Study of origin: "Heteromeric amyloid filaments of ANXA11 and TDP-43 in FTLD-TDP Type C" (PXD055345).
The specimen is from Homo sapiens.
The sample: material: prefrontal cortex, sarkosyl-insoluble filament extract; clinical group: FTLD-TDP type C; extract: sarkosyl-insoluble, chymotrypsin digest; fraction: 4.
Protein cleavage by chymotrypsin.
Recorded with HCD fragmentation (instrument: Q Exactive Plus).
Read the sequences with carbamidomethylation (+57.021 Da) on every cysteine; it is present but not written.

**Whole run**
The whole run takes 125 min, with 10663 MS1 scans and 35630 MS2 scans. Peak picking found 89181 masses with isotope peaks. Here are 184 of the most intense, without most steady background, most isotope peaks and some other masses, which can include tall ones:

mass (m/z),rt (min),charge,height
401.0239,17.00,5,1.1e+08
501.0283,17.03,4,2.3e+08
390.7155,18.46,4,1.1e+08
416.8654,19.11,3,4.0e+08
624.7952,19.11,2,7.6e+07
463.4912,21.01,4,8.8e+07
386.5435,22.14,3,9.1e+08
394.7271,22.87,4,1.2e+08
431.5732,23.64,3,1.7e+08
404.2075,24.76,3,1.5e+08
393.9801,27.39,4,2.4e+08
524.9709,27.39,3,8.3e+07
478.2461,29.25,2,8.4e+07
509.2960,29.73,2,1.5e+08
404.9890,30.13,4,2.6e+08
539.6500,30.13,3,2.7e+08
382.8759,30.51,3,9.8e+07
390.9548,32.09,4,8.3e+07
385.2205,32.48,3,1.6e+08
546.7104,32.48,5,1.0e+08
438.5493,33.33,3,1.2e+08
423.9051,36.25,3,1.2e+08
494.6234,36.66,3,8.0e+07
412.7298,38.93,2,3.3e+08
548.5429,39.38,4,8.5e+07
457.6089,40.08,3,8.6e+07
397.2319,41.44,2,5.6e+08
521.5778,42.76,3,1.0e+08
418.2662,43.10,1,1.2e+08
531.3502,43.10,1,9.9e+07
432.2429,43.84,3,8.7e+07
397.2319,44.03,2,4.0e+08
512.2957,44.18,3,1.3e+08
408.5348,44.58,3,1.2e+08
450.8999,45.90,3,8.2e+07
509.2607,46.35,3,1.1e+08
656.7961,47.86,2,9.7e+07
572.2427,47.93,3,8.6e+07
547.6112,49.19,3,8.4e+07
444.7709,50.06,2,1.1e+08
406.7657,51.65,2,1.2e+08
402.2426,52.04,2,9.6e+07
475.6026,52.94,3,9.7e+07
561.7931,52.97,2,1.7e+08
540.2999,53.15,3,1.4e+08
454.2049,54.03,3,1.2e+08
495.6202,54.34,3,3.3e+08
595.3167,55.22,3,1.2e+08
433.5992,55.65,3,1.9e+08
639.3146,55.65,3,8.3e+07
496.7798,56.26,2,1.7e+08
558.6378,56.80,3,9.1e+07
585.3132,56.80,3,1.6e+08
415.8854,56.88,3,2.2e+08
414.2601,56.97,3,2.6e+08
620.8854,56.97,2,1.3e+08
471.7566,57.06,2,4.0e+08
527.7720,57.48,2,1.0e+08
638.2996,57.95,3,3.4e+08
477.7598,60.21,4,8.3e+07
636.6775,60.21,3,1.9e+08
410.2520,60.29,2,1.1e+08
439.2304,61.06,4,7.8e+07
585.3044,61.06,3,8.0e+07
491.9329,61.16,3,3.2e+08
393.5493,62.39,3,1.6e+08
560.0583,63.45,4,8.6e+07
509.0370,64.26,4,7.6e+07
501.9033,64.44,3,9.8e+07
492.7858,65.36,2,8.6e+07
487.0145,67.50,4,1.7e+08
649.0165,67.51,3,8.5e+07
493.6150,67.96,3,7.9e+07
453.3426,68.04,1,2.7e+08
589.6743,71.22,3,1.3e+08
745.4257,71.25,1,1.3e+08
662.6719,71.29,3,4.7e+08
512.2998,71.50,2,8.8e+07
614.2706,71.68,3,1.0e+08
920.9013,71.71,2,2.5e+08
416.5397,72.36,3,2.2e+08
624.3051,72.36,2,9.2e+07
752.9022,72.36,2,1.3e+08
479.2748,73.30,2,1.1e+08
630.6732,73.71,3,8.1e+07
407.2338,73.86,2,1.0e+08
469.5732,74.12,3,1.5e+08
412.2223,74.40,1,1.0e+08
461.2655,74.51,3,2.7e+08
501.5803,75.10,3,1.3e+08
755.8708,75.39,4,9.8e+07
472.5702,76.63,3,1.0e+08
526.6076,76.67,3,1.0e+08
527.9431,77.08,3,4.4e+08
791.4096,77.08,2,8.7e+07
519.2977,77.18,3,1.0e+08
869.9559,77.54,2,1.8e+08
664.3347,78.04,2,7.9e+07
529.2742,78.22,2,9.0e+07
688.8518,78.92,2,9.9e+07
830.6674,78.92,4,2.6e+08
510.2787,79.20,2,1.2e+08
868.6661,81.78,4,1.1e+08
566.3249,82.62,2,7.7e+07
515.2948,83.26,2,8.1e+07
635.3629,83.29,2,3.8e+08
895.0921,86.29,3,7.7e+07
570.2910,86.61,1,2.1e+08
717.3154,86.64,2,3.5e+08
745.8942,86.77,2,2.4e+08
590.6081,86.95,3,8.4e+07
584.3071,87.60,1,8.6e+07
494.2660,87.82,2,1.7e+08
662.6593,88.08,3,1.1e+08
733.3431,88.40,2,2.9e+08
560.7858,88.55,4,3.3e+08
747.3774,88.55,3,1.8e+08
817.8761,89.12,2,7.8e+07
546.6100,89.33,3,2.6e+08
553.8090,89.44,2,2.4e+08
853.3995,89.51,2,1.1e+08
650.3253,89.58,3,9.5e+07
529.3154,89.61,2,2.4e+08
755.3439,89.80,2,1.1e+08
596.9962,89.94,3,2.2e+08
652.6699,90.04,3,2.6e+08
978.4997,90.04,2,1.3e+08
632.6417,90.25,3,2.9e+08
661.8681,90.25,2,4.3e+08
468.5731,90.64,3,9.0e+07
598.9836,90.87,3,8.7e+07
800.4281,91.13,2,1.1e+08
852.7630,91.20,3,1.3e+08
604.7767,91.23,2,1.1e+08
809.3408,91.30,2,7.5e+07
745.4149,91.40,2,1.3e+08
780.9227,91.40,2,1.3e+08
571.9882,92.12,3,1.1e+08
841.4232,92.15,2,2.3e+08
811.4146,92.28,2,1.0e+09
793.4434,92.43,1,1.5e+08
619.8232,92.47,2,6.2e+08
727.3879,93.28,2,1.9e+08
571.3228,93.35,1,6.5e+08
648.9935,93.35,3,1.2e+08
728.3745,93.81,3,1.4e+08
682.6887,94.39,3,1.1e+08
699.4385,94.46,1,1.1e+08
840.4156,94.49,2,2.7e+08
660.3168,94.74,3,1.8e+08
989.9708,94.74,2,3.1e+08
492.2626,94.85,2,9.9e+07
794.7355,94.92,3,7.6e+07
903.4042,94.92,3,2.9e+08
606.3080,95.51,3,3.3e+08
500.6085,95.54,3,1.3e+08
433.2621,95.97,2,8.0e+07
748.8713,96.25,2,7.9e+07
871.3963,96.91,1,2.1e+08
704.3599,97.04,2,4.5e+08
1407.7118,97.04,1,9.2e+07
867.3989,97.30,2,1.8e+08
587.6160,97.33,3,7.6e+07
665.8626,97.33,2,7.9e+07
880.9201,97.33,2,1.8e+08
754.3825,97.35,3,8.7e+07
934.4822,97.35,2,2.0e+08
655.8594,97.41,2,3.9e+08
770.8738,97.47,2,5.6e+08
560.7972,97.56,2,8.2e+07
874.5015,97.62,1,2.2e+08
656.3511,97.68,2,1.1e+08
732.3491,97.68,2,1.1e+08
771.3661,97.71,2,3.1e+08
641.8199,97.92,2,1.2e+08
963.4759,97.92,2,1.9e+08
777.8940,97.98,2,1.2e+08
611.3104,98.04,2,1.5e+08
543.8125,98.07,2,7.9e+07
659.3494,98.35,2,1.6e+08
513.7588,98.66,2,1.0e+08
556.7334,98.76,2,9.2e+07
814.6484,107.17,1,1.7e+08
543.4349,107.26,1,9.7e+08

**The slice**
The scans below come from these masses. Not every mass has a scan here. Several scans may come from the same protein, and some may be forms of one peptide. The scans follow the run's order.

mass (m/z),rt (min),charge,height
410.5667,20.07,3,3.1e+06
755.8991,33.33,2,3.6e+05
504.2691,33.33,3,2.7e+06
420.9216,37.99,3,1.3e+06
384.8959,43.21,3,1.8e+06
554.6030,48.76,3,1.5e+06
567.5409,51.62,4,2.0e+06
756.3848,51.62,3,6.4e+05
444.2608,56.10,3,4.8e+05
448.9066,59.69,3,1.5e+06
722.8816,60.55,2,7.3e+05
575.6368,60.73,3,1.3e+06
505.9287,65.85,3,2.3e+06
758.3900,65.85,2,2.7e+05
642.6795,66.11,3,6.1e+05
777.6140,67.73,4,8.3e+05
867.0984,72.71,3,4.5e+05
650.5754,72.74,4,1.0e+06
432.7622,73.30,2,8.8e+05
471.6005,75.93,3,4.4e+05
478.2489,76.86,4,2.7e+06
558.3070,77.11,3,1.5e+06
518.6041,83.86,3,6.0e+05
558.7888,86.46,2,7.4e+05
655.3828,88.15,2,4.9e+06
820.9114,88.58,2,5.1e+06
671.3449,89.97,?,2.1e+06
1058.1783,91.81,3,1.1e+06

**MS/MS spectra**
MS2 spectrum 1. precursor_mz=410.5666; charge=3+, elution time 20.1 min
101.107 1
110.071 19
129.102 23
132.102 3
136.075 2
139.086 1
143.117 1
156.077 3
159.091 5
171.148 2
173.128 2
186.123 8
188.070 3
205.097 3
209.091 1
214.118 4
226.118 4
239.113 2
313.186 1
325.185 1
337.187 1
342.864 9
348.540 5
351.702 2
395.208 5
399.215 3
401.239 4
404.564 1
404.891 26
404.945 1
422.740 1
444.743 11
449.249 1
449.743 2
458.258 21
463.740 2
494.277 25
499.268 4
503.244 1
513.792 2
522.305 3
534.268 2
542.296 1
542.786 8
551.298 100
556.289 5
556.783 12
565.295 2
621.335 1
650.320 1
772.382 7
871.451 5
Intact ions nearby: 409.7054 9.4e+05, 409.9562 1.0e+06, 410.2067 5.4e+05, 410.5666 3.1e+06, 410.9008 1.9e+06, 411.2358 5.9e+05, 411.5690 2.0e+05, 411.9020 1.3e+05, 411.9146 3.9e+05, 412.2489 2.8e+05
Leading candidate: KNVVGGRRSAW
How sure: 99%
Fragment ions: 205.10 -> y1, 395.21 -> y7 2+, 444.74 -> y8 2+, 494.28 -> y9 2+, 551.30 -> y10 2+, 772.38 -> y7-NH3, 871.45 -> y8-NH3, 542.30 -> y10-H2O 2+, 542.79 -> y10-NH3 2+, 226.12 -> b2-NH3, 325.19 -> b3-NH3, 101.11 -> a1, 404.56 -> parent-H2O 3+, 404.89 -> parent-NH3 3+, 186.12 -> internal-NV-CO, 214.12 -> internal-NV, 313.19 -> internal-NVV, 159.09 -> imm. W

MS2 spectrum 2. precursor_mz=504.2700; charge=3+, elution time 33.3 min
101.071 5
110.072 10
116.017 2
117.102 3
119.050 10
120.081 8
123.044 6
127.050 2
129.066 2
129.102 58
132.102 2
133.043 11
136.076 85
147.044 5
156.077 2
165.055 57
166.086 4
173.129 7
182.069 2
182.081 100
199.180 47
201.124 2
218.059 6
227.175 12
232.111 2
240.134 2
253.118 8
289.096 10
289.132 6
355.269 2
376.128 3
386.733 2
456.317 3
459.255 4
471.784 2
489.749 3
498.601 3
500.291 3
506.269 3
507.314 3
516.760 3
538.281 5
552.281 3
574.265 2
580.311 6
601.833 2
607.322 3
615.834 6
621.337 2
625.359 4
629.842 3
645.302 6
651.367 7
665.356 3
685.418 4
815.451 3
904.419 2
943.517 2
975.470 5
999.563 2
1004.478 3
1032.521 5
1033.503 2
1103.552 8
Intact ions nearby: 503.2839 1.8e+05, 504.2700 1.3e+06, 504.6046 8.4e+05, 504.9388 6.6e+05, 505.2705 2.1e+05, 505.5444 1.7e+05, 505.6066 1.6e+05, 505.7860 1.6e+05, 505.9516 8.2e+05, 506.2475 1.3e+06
Leading candidate: LIKTTQKEVCGAY
How sure: 99%
Fragment ions: 182.08 -> y1, 253.12 -> y2, 227.18 -> b2, 355.27 -> b3, 456.32 -> b4, 685.42 -> b6, 471.78 -> b8 2+, 629.84 -> b11 2+, 665.36 -> b12 2+, 621.34 -> b11-NH3 2+, 199.18 -> a2, 129.07 -> internal-GA, 218.06 -> internal-CG, 289.10 -> internal-CGA, 459.26 -> internal-KTTQ, 101.07 -> imm. Q, 133.04 -> imm. C(cam), 136.08 -> imm. Y

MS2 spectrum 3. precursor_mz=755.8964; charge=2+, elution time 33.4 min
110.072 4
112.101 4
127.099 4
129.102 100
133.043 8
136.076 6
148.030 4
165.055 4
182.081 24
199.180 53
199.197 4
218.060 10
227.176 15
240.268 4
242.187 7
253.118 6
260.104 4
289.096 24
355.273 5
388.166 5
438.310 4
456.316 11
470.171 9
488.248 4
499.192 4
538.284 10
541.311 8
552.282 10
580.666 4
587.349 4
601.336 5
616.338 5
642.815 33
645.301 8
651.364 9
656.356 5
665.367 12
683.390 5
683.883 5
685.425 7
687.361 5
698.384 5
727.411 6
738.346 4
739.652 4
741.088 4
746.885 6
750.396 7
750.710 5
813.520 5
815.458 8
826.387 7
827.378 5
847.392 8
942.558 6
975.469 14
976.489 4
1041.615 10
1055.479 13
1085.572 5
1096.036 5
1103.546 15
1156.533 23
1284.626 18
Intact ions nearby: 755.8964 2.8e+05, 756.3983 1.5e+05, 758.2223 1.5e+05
Same neutral mass as scan 2, in a different charge state and at about the same time. The peaks in common include scan 2's b2, b3, b4, b6, b12 2+, y1 and y2.
Leading candidate: LIKTTQKEVCGAY
How sure: 99%
Fragment ions: 182.08 -> y1, 253.12 -> y2, 470.17 -> y4, 826.39 -> y7, 1055.48 -> y9, 1156.53 -> y10, 1284.63 -> y11, 642.82 -> y11 2+, 227.18 -> b2, 355.27 -> b3, 456.32 -> b4, 685.43 -> b6, 813.52 -> b7, 942.56 -> b8, 1041.62 -> b9, 601.34 -> b10 2+, 665.37 -> b12 2+, 438.31 -> b4-H2O, 656.36 -> b12-H2O 2+, 199.18 -> a2, 746.89 -> parent-H2O 2+, 218.06 -> internal-CG, 242.19 -> internal-IK, 260.10 -> internal-VC, 289.10 -> internal-CGA, 388.17 -> internal-VCGA, 133.04 -> imm. C(cam), 136.08 -> imm. Y

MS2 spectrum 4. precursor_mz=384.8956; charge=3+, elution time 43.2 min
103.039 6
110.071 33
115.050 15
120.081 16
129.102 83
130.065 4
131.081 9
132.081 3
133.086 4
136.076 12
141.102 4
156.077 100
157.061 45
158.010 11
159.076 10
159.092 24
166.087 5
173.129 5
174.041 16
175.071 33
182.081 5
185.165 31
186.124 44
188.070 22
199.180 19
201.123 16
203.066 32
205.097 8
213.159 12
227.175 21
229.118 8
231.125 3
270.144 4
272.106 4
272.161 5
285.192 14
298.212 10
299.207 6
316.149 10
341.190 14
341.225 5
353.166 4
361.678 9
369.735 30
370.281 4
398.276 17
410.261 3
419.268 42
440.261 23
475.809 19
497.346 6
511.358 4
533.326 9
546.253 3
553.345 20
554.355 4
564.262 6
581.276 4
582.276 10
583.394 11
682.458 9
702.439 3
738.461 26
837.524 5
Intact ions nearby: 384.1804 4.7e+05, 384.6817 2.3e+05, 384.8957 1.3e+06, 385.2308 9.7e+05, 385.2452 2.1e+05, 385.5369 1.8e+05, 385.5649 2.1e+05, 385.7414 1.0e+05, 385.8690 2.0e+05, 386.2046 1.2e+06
Leading candidate: SDIVGKIVGKH
How sure: 99%
Fragment ions: 156.08 -> y1, 341.19 -> y3, 440.26 -> y4, 553.35 -> y5, 341.23 -> y6 2+, 738.46 -> y7, 369.74 -> y7 2+, 837.52 -> y8, 419.27 -> y8 2+, 475.81 -> y9 2+, 533.33 -> y10 2+, 203.07 -> b2, 316.15 -> b3, 175.07 -> a2, 185.17 -> internal-IV-CO, 186.12 -> internal-GK, 201.12 -> internal-DI-CO, 213.16 -> internal-IV, 229.12 -> internal-DI, 285.19 -> internal-VGK, 299.21 -> internal-GKI, 398.28 -> internal-IVGK, 110.07 -> imm. H

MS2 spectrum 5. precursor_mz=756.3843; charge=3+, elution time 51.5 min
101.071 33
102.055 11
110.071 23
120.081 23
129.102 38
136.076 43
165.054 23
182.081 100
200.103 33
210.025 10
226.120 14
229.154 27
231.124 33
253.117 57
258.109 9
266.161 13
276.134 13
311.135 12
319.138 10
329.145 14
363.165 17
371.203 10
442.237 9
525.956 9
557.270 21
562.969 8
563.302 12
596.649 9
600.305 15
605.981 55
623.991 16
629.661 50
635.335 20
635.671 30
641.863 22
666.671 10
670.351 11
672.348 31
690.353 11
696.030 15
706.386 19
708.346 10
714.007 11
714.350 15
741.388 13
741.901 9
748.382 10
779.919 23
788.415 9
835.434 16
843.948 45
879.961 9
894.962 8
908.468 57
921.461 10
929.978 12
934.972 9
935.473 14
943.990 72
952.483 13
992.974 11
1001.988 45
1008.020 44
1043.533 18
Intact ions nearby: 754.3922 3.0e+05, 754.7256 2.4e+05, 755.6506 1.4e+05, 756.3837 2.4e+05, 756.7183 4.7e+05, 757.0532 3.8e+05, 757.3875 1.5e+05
Leading candidate: AGNKADLASKRAVEFQEAQAY
How sure: 99%
Fragment ions: 182.08 -> y1, 253.12 -> y2, 371.20 -> b4, 442.24 -> b5, 557.27 -> b6, 670.35 -> b7, 741.39 -> b8, 641.86 -> b13 2+, 706.39 -> b14 2+, 779.92 -> b15 2+, 843.95 -> b16 2+, 908.47 -> b17 2+, 943.99 -> b18 2+, 1008.02 -> b19 2+, 1043.53 -> b20 2+, 363.17 -> y3-H2O, 835.43 -> b16-NH3 2+, 935.47 -> b18-NH3 2+, 101.07 -> a2, 200.10 -> internal-AQ, 258.11 -> internal-QE, 276.13 -> internal-FQ, 311.14 -> internal-QEA-H2O, 329.15 -> internal-QEA, 102.06 -> imm. E, 120.08 -> imm. F, 136.08 -> imm. Y

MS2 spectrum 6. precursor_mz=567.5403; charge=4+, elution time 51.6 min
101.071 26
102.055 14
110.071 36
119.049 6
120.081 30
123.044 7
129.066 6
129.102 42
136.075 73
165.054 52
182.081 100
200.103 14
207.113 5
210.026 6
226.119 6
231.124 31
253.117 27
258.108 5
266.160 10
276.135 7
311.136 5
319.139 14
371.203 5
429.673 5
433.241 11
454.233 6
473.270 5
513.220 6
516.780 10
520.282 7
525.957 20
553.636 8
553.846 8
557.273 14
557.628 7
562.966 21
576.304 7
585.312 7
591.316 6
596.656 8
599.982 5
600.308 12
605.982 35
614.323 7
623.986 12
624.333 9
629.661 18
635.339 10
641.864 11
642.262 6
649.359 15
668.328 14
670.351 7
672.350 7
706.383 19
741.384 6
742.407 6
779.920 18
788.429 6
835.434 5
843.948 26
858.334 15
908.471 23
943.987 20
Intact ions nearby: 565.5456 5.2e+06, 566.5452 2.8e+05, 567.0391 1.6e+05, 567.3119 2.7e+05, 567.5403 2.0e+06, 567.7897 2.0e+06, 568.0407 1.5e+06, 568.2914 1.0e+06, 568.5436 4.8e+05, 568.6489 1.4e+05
Same neutral mass as scan 5, at another charge and at about the same time. Shared peaks include scan 5's b13 2+, b14 2+, b15 2+, b16 2+, b17 2+, b18 2+, y1 and y2.
Leading candidate: AGNKADLASKRAVEFQEAQAY
How sure: 99%
Fragment ions: 182.08 -> y1, 253.12 -> y2, 129.07 -> b2, 371.20 -> b4, 670.35 -> b7, 741.38 -> b8, 641.86 -> b13 2+, 706.38 -> b14 2+, 779.92 -> b15 2+, 520.28 -> b15 3+, 843.95 -> b16 2+, 562.97 -> b16 3+, 908.47 -> b17 2+, 605.98 -> b17 3+, 943.99 -> b18 2+, 629.66 -> b18 3+, 672.35 -> b19 3+, 835.43 -> b16-NH3 2+, 101.07 -> a2, 200.10 -> internal-AQ, 258.11 -> internal-QE, 276.14 -> internal-FQ, 102.06 -> imm. E, 120.08 -> imm. F, 136.08 -> imm. Y

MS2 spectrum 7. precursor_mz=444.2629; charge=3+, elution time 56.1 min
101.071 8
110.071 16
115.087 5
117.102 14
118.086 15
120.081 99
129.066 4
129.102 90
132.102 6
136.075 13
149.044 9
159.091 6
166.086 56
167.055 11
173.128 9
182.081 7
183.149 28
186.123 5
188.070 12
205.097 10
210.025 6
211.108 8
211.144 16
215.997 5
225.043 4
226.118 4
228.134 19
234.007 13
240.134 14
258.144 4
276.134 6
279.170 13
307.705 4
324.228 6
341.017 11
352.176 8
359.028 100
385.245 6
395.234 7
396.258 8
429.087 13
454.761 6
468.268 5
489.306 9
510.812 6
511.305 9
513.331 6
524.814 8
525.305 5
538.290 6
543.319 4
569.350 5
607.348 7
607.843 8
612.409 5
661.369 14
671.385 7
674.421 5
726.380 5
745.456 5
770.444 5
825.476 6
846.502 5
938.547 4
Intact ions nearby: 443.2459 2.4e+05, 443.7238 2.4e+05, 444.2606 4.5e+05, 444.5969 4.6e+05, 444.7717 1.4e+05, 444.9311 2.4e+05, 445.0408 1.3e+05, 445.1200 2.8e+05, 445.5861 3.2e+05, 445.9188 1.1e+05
Leading candidate: VQEKTAGKPILF
How sure: 99%
Fragment ions: 166.09 -> y1, 279.17 -> y2, 489.31 -> y4, 674.42 -> y6, 745.46 -> y7, 846.50 -> y8, 228.13 -> b2, 543.32 -> y10-H2O 2+, 607.35 -> y11-H2O 2+, 607.84 -> y11-NH3 2+, 211.11 -> b2-NH3, 324.23 -> internal-PIL, 396.26 -> internal-GKPI, 101.07 -> imm. Q, 120.08 -> imm. F

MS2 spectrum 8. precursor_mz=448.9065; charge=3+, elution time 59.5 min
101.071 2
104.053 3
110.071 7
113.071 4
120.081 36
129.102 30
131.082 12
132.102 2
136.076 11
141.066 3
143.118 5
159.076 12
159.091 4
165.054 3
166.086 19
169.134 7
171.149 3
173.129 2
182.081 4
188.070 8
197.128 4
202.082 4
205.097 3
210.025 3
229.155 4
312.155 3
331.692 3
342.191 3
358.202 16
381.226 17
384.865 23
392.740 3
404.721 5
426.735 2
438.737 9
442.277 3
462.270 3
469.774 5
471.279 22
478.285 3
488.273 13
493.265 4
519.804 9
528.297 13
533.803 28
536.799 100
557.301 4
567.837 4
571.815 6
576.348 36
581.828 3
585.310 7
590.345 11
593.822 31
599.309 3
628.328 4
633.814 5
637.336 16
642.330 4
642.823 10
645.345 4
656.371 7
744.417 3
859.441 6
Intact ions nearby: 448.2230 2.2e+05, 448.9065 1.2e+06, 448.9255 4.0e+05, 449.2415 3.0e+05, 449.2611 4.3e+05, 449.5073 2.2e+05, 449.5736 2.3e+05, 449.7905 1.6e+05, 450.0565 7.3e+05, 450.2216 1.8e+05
Leading candidate: ASNPVDVVRTRM
How sure: 99%
Fragment ions: 331.69 -> y5 2+, 381.23 -> y6 2+, 438.74 -> y7 2+, 488.27 -> y8 2+, 536.80 -> y9 2+, 358.20 -> y9 3+, 593.82 -> y10 2+, 637.34 -> y11 2+, 159.08 -> b2, 645.35 -> y5-NH3, 744.42 -> y6-NH3, 859.44 -> y7-NH3, 585.31 -> y10-NH3 2+, 628.33 -> y11-H2O 2+, 141.07 -> b2-H2O, 131.08 -> a2, 312.16 -> internal-PVD, 104.05 -> imm. M

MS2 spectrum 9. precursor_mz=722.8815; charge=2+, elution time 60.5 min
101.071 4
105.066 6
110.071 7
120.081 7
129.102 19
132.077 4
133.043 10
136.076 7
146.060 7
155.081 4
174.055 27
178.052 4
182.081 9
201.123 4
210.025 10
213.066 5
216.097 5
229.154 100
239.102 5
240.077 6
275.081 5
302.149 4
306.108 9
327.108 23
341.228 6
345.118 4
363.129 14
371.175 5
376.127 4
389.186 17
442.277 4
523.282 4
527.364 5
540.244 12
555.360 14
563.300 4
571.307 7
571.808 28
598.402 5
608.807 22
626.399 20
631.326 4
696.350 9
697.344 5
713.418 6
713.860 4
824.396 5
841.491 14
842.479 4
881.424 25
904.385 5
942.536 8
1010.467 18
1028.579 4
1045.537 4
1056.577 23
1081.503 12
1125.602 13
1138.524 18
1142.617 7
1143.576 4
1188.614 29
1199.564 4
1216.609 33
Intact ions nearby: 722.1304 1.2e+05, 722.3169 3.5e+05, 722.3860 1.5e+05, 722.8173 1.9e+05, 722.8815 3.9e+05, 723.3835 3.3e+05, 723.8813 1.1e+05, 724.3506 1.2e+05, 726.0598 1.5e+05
Leading candidate: RAITIASQTNCPL
How sure: 99%
Fragment ions: 229.15 -> y2, 389.19 -> y3, 341.23 -> b3, 442.28 -> b4, 555.36 -> b5, 626.40 -> b6, 841.49 -> b8, 942.54 -> b9, 1056.58 -> b10, 1216.61 -> b11, 608.81 -> b11 2+, 371.18 -> y3-H2O, 527.36 -> a5, 598.40 -> a6, 1028.58 -> a10, 1188.61 -> a11, 376.13 -> internal-TNC, 101.07 -> imm. Q, 133.04 -> imm. C(cam)

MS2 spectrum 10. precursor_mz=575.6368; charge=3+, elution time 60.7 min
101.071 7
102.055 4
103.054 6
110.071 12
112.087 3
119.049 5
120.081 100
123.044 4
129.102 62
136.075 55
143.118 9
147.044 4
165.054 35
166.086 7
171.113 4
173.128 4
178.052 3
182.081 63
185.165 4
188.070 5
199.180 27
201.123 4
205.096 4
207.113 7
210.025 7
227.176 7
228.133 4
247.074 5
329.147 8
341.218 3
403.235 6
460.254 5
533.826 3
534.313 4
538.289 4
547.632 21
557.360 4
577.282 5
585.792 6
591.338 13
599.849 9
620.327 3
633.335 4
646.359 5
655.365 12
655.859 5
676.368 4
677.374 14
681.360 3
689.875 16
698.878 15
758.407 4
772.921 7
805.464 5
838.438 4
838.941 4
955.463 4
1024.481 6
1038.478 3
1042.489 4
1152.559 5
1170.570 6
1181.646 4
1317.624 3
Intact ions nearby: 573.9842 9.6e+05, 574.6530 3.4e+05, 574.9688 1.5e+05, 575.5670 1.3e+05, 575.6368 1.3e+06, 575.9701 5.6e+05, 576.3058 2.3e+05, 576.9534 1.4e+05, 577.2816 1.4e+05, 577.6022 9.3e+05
Leading candidate: LIKGGRIVNDDQSFY
How sure: 90%
Fragment ions: 182.08 -> y1, 329.15 -> y2, 227.18 -> b2, 533.83 -> b10 2+, 1181.65 -> b11, 591.34 -> b11 2+, 655.37 -> b12 2+, 698.88 -> b13 2+, 646.36 -> b12-H2O 2+, 689.88 -> b13-H2O 2+, 199.18 -> a2, 101.07 -> imm. Q, 112.09 -> imm. R-NH3, 120.08 -> imm. F, 136.08 -> imm. Y

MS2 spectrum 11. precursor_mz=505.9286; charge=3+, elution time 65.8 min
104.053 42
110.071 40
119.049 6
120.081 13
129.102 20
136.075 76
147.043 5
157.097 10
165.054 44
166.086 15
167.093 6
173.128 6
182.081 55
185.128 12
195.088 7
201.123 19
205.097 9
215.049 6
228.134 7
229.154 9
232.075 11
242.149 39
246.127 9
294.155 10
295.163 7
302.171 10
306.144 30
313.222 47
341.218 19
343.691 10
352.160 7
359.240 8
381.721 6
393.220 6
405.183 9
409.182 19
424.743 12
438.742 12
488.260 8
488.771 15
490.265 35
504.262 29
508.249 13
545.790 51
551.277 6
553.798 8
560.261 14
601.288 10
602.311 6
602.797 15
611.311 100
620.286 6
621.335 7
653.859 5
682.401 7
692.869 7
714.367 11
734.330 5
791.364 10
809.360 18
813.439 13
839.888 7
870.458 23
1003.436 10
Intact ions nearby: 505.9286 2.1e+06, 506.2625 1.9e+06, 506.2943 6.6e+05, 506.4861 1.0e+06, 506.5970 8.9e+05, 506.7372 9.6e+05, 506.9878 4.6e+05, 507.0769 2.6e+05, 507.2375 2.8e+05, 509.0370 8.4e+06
Leading candidate: MNQRAIVGHVDLY
How sure: 99%
Fragment ions: 182.08 -> y1, 295.16 -> y2, 692.87 -> y12 2+, 601.29 -> b5, 714.37 -> b6, 813.44 -> b7, 870.46 -> b8, 504.26 -> b9 2+, 553.80 -> b10 2+, 611.31 -> b11 2+, 602.31 -> b11-H2O 2+, 602.80 -> b11-NH3 2+, 294.16 -> internal-VGH, 341.22 -> internal-AIVG, 352.16 -> internal-HVD, 409.18 -> internal-GHVD, 104.05 -> imm. M, 110.07 -> imm. H, 136.08 -> imm. Y

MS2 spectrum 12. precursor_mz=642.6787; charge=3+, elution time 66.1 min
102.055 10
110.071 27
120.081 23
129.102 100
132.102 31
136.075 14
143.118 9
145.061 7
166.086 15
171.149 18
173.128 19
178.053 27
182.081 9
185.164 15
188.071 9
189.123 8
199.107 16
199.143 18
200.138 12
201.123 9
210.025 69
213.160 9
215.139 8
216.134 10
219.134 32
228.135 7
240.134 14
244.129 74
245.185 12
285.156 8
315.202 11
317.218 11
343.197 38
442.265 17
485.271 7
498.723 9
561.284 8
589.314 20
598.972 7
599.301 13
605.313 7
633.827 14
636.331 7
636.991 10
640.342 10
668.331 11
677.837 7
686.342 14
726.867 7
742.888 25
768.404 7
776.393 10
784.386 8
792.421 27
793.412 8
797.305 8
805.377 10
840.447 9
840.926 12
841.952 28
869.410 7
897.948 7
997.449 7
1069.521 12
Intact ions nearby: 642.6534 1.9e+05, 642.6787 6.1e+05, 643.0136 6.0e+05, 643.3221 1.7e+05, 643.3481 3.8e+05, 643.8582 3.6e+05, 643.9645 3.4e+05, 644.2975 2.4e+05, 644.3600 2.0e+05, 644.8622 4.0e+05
Leading candidate: SGVVVISSKDSVQHQGVSL
How sure: 99%
Fragment ions: 132.10 -> y1, 219.13 -> y2, 640.34 -> y6, 768.40 -> y7, 1069.52 -> y10, 686.34 -> y13 2+, 742.89 -> y14 2+, 792.42 -> y15 2+, 841.95 -> y16 2+, 145.06 -> b2, 244.13 -> b3, 343.20 -> b4, 442.27 -> b5, 201.12 -> y2-H2O, 485.27 -> y5-H2O, 633.83 -> y12-H2O 2+, 677.84 -> y13-NH3 2+, 216.13 -> a3, 315.20 -> a4, 285.16 -> internal-QGV, 110.07 -> imm. H

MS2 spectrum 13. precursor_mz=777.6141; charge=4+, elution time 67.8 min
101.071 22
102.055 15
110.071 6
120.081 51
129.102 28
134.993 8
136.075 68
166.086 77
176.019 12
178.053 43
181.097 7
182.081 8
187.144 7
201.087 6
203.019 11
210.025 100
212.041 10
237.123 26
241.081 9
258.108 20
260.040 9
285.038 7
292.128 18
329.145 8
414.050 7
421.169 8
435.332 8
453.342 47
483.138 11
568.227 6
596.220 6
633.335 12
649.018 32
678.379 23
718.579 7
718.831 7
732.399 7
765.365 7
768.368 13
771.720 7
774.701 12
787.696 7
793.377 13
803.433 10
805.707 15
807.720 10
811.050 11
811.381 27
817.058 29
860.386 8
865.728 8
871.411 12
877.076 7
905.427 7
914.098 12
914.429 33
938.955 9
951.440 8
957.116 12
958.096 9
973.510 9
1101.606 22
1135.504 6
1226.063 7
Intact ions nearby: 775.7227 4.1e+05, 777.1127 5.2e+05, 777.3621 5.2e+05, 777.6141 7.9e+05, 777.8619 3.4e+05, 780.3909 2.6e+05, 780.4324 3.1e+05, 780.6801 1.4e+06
Leading candidate: RYLAEVACGDDRKQTIDNSQGAYQEAF via the M+2 peak
How sure: 85%
Fragment ions: 166.09 -> y1, 237.12 -> y2, 633.34 -> b5, 732.40 -> b6, 803.43 -> b7, 1135.50 -> b10, 938.96 -> b16 2+, 793.38 -> b21 3+, 817.06 -> b22 3+, 871.41 -> b23 3+, 914.10 -> b24 3+, 957.12 -> b25 3+, 292.13 -> internal-GAY, 329.15 -> internal-QEA, 421.17 -> internal-YQE, 101.07 -> imm. Q, 102.06 -> imm. E, 120.08 -> imm. F, 136.08 -> imm. Y, 914.43 -> b24 3+ iso1

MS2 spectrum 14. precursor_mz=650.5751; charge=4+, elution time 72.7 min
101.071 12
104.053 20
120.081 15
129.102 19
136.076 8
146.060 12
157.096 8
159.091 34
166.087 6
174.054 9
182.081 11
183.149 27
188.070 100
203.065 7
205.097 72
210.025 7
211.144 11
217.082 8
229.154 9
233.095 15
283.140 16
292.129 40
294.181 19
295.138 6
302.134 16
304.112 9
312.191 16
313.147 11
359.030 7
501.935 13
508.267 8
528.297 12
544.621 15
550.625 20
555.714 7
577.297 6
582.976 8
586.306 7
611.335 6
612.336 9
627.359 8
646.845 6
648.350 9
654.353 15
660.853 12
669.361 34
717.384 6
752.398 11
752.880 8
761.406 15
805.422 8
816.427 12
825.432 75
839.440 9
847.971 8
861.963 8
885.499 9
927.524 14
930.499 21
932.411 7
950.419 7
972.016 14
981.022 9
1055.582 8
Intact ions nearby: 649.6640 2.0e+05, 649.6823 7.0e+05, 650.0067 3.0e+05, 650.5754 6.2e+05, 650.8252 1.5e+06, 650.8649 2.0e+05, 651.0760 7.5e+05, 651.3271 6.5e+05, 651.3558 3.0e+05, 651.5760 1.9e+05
Leading candidate: RPSEKESKLPANPSQPITMTDSW
How sure: 90%
Fragment ions: 205.10 -> y1, 292.13 -> y2, 950.42 -> y8, 1055.58 -> b9, 528.30 -> b9 2+, 612.34 -> b11 2+, 669.36 -> b12 2+, 761.41 -> b14 2+, 825.43 -> b15 2+, 550.63 -> b15 3+, 582.98 -> b16 3+, 930.50 -> b17 2+, 981.02 -> b18 2+, 654.35 -> b18 3+, 932.41 -> y8-H2O, 660.85 -> b12-NH3 2+, 752.40 -> b14-H2O 2+, 816.43 -> b15-H2O 2+, 972.02 -> b18-H2O 2+, 183.15 -> internal-LP-CO, 203.07 -> internal-DS, 211.14 -> internal-LP, 217.08 -> internal-SE, 233.10 -> internal-TM, 283.14 -> internal-PAN, 294.18 -> internal-PIT-H2O, 304.11 -> internal-TDS, 312.19 -> internal-PIT, 101.07 -> imm. Q, 104.05 -> imm. M, 159.09 -> imm. W

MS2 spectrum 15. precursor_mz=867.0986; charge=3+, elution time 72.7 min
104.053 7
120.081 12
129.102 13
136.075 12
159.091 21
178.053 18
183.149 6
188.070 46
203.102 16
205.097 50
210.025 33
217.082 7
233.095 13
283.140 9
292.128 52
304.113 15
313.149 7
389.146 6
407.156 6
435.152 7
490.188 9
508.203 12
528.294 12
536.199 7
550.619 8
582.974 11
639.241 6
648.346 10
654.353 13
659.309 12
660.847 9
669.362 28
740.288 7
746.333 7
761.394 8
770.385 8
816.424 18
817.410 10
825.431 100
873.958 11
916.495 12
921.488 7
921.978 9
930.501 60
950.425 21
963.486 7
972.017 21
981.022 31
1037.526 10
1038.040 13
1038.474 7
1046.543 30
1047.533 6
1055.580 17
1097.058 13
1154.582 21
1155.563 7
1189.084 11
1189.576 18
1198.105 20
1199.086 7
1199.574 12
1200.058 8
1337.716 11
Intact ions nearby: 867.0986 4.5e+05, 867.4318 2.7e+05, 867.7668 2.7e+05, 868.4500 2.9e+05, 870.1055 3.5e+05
Same neutral mass as scan 14, in a different charge state and at about the same time. Recurring here: scan 14's b12 2+, b14 2+, b15 2+, b17 2+, b18 2+, y1, y2 and y8.
Leading candidate: RPSEKESKLPANPSQPITMTDSW
How sure: 99%
Fragment ions: 205.10 -> y1, 292.13 -> y2, 407.16 -> y3, 508.20 -> y4, 639.24 -> y5, 740.29 -> y6, 950.43 -> y8, 1055.58 -> b9, 528.29 -> b9 2+, 1337.72 -> b12, 669.36 -> b12 2+, 761.39 -> b14 2+, 825.43 -> b15 2+, 873.96 -> b16 2+, 930.50 -> b17 2+, 981.02 -> b18 2+, 1046.54 -> b19 2+, 1097.06 -> b20 2+, 1154.58 -> b21 2+, 1198.11 -> b22 2+, 389.15 -> y3-H2O, 490.19 -> y4-H2O, 660.85 -> b12-NH3 2+, 816.42 -> b15-H2O 2+, 921.49 -> b17-H2O 2+, 921.98 -> b17-NH3 2+, 972.02 -> b18-H2O 2+, 1037.53 -> b19-H2O 2+, 1038.04 -> b19-NH3 2+, 1189.08 -> b22-H2O 2+, 1189.58 -> b22-NH3 2+, 217.08 -> internal-SE, 233.10 -> internal-TM, 283.14 -> internal-PAN, 304.11 -> internal-TDS, 313.15 -> internal-PSQ, 435.15 -> internal-MTDS, 659.31 -> internal-PITMTD, 104.05 -> imm. M, 159.09 -> imm. W

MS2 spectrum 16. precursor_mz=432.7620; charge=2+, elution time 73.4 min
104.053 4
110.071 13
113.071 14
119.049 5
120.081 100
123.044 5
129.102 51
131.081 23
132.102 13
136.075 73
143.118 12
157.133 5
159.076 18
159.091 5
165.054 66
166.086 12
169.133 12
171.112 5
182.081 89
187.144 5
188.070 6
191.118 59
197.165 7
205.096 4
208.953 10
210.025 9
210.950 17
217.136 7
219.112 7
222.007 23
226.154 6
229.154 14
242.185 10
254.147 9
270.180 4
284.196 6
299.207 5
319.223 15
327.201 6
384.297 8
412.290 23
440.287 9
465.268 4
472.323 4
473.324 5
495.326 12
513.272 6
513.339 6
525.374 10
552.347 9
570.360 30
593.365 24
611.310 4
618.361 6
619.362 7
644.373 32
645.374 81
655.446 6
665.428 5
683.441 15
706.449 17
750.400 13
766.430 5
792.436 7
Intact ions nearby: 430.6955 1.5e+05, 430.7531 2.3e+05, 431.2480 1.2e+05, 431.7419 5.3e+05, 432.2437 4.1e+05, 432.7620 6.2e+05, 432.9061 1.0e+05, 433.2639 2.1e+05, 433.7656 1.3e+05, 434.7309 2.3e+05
Leading candidate: GTIKIGIY
How sure: 99%
Fragment ions: 182.08 -> y1, 465.27 -> y4, 593.37 -> y5, 706.45 -> y6, 159.08 -> b2, 513.34 -> b5, 570.36 -> b6, 683.44 -> b7, 254.15 -> b3-H2O, 495.33 -> b5-H2O, 552.35 -> b6-H2O, 665.43 -> b7-H2O, 131.08 -> a2, 655.45 -> a7, 284.20 -> internal-IGI, 299.21 -> internal-KIG, 412.29 -> internal-IKIG, 136.08 -> imm. Y

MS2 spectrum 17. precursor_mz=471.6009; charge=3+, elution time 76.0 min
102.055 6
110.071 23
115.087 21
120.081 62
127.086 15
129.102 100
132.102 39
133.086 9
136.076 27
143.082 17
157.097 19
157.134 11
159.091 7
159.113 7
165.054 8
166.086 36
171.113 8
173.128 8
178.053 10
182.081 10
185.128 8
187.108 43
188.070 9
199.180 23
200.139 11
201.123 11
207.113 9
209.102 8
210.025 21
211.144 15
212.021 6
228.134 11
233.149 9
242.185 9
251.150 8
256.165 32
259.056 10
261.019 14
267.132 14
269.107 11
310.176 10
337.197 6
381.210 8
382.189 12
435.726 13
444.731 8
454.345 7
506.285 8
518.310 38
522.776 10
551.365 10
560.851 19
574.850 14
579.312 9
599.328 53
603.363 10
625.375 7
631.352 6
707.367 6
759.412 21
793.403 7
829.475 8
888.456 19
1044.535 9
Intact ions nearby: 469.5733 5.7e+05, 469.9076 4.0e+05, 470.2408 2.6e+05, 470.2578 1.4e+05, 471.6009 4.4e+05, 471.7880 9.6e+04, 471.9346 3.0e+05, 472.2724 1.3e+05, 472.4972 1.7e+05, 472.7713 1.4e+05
Leading candidate: AALLGVEGAIHAKY
How sure: 99%
Fragment ions: 182.08 -> y1, 310.18 -> y2, 381.21 -> y3, 631.35 -> y5, 759.41 -> y7, 888.46 -> y8, 444.73 -> y8 2+, 1044.54 -> y10, 522.78 -> y10 2+, 579.31 -> y11 2+, 143.08 -> b2, 256.17 -> b3, 435.73 -> y8-H2O 2+, 115.09 -> a2, 337.20 -> internal-HAK, 102.06 -> imm. E, 110.07 -> imm. H, 136.08 -> imm. Y

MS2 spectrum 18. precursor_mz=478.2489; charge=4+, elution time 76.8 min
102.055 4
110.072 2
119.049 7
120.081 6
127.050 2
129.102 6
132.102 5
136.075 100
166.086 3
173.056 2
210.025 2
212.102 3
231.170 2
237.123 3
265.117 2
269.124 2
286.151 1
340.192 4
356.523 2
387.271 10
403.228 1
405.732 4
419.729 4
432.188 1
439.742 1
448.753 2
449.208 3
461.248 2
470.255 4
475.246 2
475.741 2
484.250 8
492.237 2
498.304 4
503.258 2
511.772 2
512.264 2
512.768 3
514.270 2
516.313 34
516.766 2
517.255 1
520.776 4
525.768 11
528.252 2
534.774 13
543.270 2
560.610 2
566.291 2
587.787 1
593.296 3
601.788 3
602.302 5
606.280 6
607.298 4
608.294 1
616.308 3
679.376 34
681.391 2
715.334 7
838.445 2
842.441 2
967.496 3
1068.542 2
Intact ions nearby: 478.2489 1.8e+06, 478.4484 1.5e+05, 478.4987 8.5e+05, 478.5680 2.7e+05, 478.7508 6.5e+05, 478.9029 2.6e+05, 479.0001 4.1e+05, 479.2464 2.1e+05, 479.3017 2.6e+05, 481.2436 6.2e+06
Leading candidate: unknown

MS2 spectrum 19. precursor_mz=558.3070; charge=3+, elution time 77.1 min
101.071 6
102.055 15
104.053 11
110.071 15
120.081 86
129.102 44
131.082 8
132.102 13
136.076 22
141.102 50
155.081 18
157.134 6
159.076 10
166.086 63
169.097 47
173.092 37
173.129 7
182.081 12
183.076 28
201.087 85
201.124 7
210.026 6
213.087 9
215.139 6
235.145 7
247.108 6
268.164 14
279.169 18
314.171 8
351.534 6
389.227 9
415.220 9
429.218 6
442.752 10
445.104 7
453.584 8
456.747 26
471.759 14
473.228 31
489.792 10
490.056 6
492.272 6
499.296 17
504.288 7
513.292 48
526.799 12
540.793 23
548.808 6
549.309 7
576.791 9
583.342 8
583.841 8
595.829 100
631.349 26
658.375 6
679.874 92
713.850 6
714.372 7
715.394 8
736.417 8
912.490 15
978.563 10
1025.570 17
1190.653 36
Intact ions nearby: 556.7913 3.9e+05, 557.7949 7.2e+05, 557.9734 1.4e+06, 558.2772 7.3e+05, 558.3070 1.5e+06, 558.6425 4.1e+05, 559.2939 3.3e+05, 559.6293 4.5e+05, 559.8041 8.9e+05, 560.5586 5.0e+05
Leading candidate: EAIPAPDSKRQSILF via the M+1 peak
How sure: 99%
Fragment ions: 166.09 -> y1, 279.17 -> y2, 978.56 -> y8, 489.79 -> y8 2+, 1190.65 -> y10, 595.83 -> y10 2+, 631.35 -> y11 2+, 679.87 -> y12 2+, 453.58 -> y12 3+, 736.42 -> y13 2+, 201.09 -> b2, 314.17 -> b3, 183.08 -> b2-H2O, 102.06 -> a1, 173.09 -> a2, 141.10 -> internal-PA-CO, 169.10 -> internal-PA, 173.13 -> internal-SI-CO, 201.12 -> internal-SI, 213.09 -> internal-PD, 101.07 -> imm. Q, 120.08 -> imm. F

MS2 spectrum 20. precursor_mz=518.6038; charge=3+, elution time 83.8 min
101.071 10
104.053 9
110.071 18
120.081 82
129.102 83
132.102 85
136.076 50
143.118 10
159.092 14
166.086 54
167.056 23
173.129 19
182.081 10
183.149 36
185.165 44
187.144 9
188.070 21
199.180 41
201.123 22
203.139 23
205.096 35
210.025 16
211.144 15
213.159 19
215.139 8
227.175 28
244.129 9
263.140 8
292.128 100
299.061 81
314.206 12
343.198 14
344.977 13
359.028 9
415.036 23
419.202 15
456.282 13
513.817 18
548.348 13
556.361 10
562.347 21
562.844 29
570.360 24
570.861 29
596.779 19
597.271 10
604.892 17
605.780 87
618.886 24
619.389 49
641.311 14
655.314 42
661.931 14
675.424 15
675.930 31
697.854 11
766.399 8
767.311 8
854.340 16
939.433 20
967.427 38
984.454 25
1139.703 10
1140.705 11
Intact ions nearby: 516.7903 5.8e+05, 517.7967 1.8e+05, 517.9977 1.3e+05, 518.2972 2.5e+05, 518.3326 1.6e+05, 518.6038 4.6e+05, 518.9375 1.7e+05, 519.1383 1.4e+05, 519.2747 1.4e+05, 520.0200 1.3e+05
Leading candidate: RFDCSTSIKDVIL
How sure: 99%
Fragment ions: 132.10 -> y1, 419.20 -> b3, 767.31 -> b6, 854.34 -> b7, 967.43 -> b8, 605.78 -> b10 2+, 655.31 -> b11 2+, 227.18 -> y2-H2O, 596.78 -> b10-H2O 2+, 597.27 -> b10-NH3 2+, 939.43 -> a8, 343.20 -> internal-KDV, 456.28 -> internal-IKDV, 120.08 -> imm. F

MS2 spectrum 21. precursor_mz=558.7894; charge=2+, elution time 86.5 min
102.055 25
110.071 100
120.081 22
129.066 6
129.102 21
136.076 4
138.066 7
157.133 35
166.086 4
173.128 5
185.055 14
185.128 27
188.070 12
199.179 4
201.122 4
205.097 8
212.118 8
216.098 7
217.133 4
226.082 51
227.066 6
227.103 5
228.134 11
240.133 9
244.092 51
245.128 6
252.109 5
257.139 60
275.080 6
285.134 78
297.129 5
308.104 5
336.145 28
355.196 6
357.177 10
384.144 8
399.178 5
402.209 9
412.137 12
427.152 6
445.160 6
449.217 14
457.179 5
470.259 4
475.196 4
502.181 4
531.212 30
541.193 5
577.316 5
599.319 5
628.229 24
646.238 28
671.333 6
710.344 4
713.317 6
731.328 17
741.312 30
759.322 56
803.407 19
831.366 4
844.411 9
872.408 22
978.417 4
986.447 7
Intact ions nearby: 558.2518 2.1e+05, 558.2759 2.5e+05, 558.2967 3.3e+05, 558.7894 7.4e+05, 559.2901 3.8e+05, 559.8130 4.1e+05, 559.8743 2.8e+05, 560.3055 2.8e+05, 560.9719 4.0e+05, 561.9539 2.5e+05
Leading candidate: ALEPEKPFW
How sure: 90%
Fragment ions: 205.10 -> y1, 449.22 -> y3, 577.32 -> y4, 803.41 -> y6, 402.21 -> y6 2+, 185.13 -> b2, 157.13 -> a2, 102.06 -> imm. E, 120.08 -> imm. F

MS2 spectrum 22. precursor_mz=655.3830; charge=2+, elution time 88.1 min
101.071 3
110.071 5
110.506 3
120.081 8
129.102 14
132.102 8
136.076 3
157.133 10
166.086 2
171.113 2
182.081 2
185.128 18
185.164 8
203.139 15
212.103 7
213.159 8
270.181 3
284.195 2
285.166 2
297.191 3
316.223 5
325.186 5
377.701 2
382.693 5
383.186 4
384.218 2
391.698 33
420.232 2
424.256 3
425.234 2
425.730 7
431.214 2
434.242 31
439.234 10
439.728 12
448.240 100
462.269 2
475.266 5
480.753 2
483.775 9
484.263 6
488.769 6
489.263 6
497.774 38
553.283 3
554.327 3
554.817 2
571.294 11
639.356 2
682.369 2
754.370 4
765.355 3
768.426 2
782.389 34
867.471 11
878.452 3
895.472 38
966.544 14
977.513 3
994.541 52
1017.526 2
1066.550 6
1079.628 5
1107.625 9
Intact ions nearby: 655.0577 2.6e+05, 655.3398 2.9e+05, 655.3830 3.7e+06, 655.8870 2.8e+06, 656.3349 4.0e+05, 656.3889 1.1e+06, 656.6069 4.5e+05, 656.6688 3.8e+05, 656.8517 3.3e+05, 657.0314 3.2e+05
Leading candidate: QRQASPNIVIAL
How sure: 99%
Fragment ions: 132.10 -> y1, 203.14 -> y2, 316.22 -> y3, 285.17 -> b2, 484.26 -> b4, 571.29 -> b5, 782.39 -> b7, 391.70 -> b7 2+, 895.47 -> b8, 448.24 -> b8 2+, 994.54 -> b9, 497.77 -> b9 2+, 1107.63 -> b10, 185.13 -> y2-H2O, 553.28 -> b5-H2O, 382.69 -> b7-H2O 2+, 383.19 -> b7-NH3 2+, 878.45 -> b8-NH3, 439.23 -> b8-H2O 2+, 439.73 -> b8-NH3 2+, 977.51 -> b9-NH3, 488.77 -> b9-H2O 2+, 489.26 -> b9-NH3 2+, 101.07 -> a1, 966.54 -> a9, 1079.63 -> a10, 185.16 -> internal-IV-CO, 212.10 -> internal-PN, 213.16 -> internal-IV, 284.20 -> internal-VIA, 325.19 -> internal-PNI, 424.26 -> internal-PNIV

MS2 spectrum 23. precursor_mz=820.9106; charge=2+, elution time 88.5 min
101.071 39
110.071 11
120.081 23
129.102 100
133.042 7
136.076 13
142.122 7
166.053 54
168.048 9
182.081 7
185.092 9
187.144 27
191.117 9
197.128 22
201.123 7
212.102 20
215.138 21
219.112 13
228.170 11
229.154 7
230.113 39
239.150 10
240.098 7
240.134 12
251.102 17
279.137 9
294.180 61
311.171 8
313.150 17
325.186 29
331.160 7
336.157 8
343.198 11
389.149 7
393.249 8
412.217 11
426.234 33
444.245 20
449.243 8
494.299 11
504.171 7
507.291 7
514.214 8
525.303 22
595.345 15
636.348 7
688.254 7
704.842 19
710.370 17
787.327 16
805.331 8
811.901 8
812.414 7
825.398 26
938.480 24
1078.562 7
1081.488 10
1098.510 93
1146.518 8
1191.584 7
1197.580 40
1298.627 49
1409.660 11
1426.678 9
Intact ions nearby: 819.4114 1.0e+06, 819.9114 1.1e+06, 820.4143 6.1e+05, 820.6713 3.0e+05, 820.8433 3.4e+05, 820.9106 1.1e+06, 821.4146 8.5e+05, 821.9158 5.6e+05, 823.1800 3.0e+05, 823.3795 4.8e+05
Leading candidate: LTQTVCLDDTTVKF
How sure: 99%
Fragment ions: 294.18 -> y2, 393.25 -> y3, 494.30 -> y4, 595.35 -> y5, 710.37 -> y6, 825.40 -> y7, 938.48 -> y8, 1098.51 -> y9, 1197.58 -> y10, 1298.63 -> y11, 1426.68 -> y12, 215.14 -> b2, 343.20 -> b3, 444.25 -> b4, 1081.49 -> y9-NH3, 1409.66 -> y12-NH3, 704.84 -> y12-H2O 2+, 197.13 -> b2-H2O, 325.19 -> b3-H2O, 426.23 -> b4-H2O, 525.30 -> b5-H2O, 187.14 -> a2, 811.90 -> parent-H2O 2+, 201.12 -> internal-TV, 212.10 -> internal-TQ-H2O, 228.17 -> internal-VK, 230.11 -> internal-TQ, 313.15 -> internal-TQT-H2O, 331.16 -> internal-TQT, 389.15 -> internal-CLD, 504.17 -> internal-CLDD, 101.07 -> imm. Q, 120.08 -> imm. F, 133.04 -> imm. C(cam)

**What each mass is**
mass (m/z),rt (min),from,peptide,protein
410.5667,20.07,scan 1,KNVVGGRRSAW,YWHAQ
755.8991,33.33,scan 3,LIKTTQKEVCGAY,TBC1D24
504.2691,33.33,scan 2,LIKTTQKEVCGAY,TBC1D24
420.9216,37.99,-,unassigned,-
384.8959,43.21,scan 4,SDIVGKIVGKH,TBC1D24
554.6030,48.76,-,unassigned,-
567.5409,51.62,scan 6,AGNKADLASKRAVEFQEAQAY,RAB5C
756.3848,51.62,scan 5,AGNKADLASKRAVEFQEAQAY,RAB5C
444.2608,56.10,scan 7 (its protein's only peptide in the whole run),VQEKTAGKPILF,CERT1 (rests on one peptide)
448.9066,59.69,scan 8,ASNPVDVVRTRM,SLC25A14 (or a close relative)
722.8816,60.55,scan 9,RAITIASQTNCPL,DPYSL3
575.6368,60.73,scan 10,LIKGGRIVNDDQSFY,DPYSL3
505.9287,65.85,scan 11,MNQRAIVGHVDLY,SLC25A14
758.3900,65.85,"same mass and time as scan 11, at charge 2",MNQRAIVGHVDLY,SLC25A14
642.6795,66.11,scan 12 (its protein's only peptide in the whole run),SGVVVISSKDSVQHQGVSL,VPS26C (rests on one peptide)
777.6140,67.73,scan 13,RYLAEVACGDDRKQTIDNSQGAYQEAF via the M+2 peak,YWHAQ
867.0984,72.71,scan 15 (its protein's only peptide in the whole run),RPSEKESKLPANPSQPITMTDSW,BCR (rests on one peptide)
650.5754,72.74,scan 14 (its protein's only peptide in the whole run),RPSEKESKLPANPSQPITMTDSW,BCR (rests on one peptide)
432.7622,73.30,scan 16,GTIKIGIY,SLC25A14
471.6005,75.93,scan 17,AALLGVEGAIHAKY,TBCK
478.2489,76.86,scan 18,unassigned,-
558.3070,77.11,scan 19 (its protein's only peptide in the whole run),EAIPAPDSKRQSILF via the M+1 peak,BCR (rests on one peptide)
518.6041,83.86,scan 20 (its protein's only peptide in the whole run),RFDCSTSIKDVIL,FRMPD4 (rests on one peptide)
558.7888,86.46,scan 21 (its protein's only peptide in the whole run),ALEPEKPFW,ACOT4 (rests on one peptide)
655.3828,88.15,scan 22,QRQASPNIVIAL,RAB5C (or a close relative)
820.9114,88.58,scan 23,LTQTVCLDDTTVKF,RAB5C (or a close relative)
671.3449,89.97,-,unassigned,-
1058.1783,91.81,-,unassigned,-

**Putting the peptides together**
- Scans 1 and 13: 2 peptides of 14-3-3 protein theta (YWHAQ, P27348). These scans cover residues 49-59 and 127-153 of its 245 residues.
- Scans 2, 3 and 4: 2 peptides of TBC1 domain family member 24 (TBC1D24, Q9ULP9). These scans cover residues 75-85 and 395-407 of its 559 residues.
- Scans 5, 6, 22 and 23: 3 peptides of Ras-related protein Rab-5C (RAB5C, P51148). These scans cover residues 59-72 and 120-152 of its 216 residues. 2 of the peptides could also come from a close relative.
- Scans 8, 11 and 16: 3 peptides of Brain mitochondrial carrier protein 1 (SLC25A14, O95258). These scans cover residues 118-125 and 252-276 of its 325 residues. 1 of the peptides could also come from a close relative.
- Scans 9 and 10: 2 peptides of Dihydropyrimidinase-related protein 3 (DPYSL3, Q14195). These scans cover residues 18-32 and 238-250 of its 570 residues.
- Scans 14, 15 and 19: 2 peptides of Breakpoint cluster region protein (BCR, P11274). These scans cover residues 1213-1235 and 1253-1267 of its 1271 residues.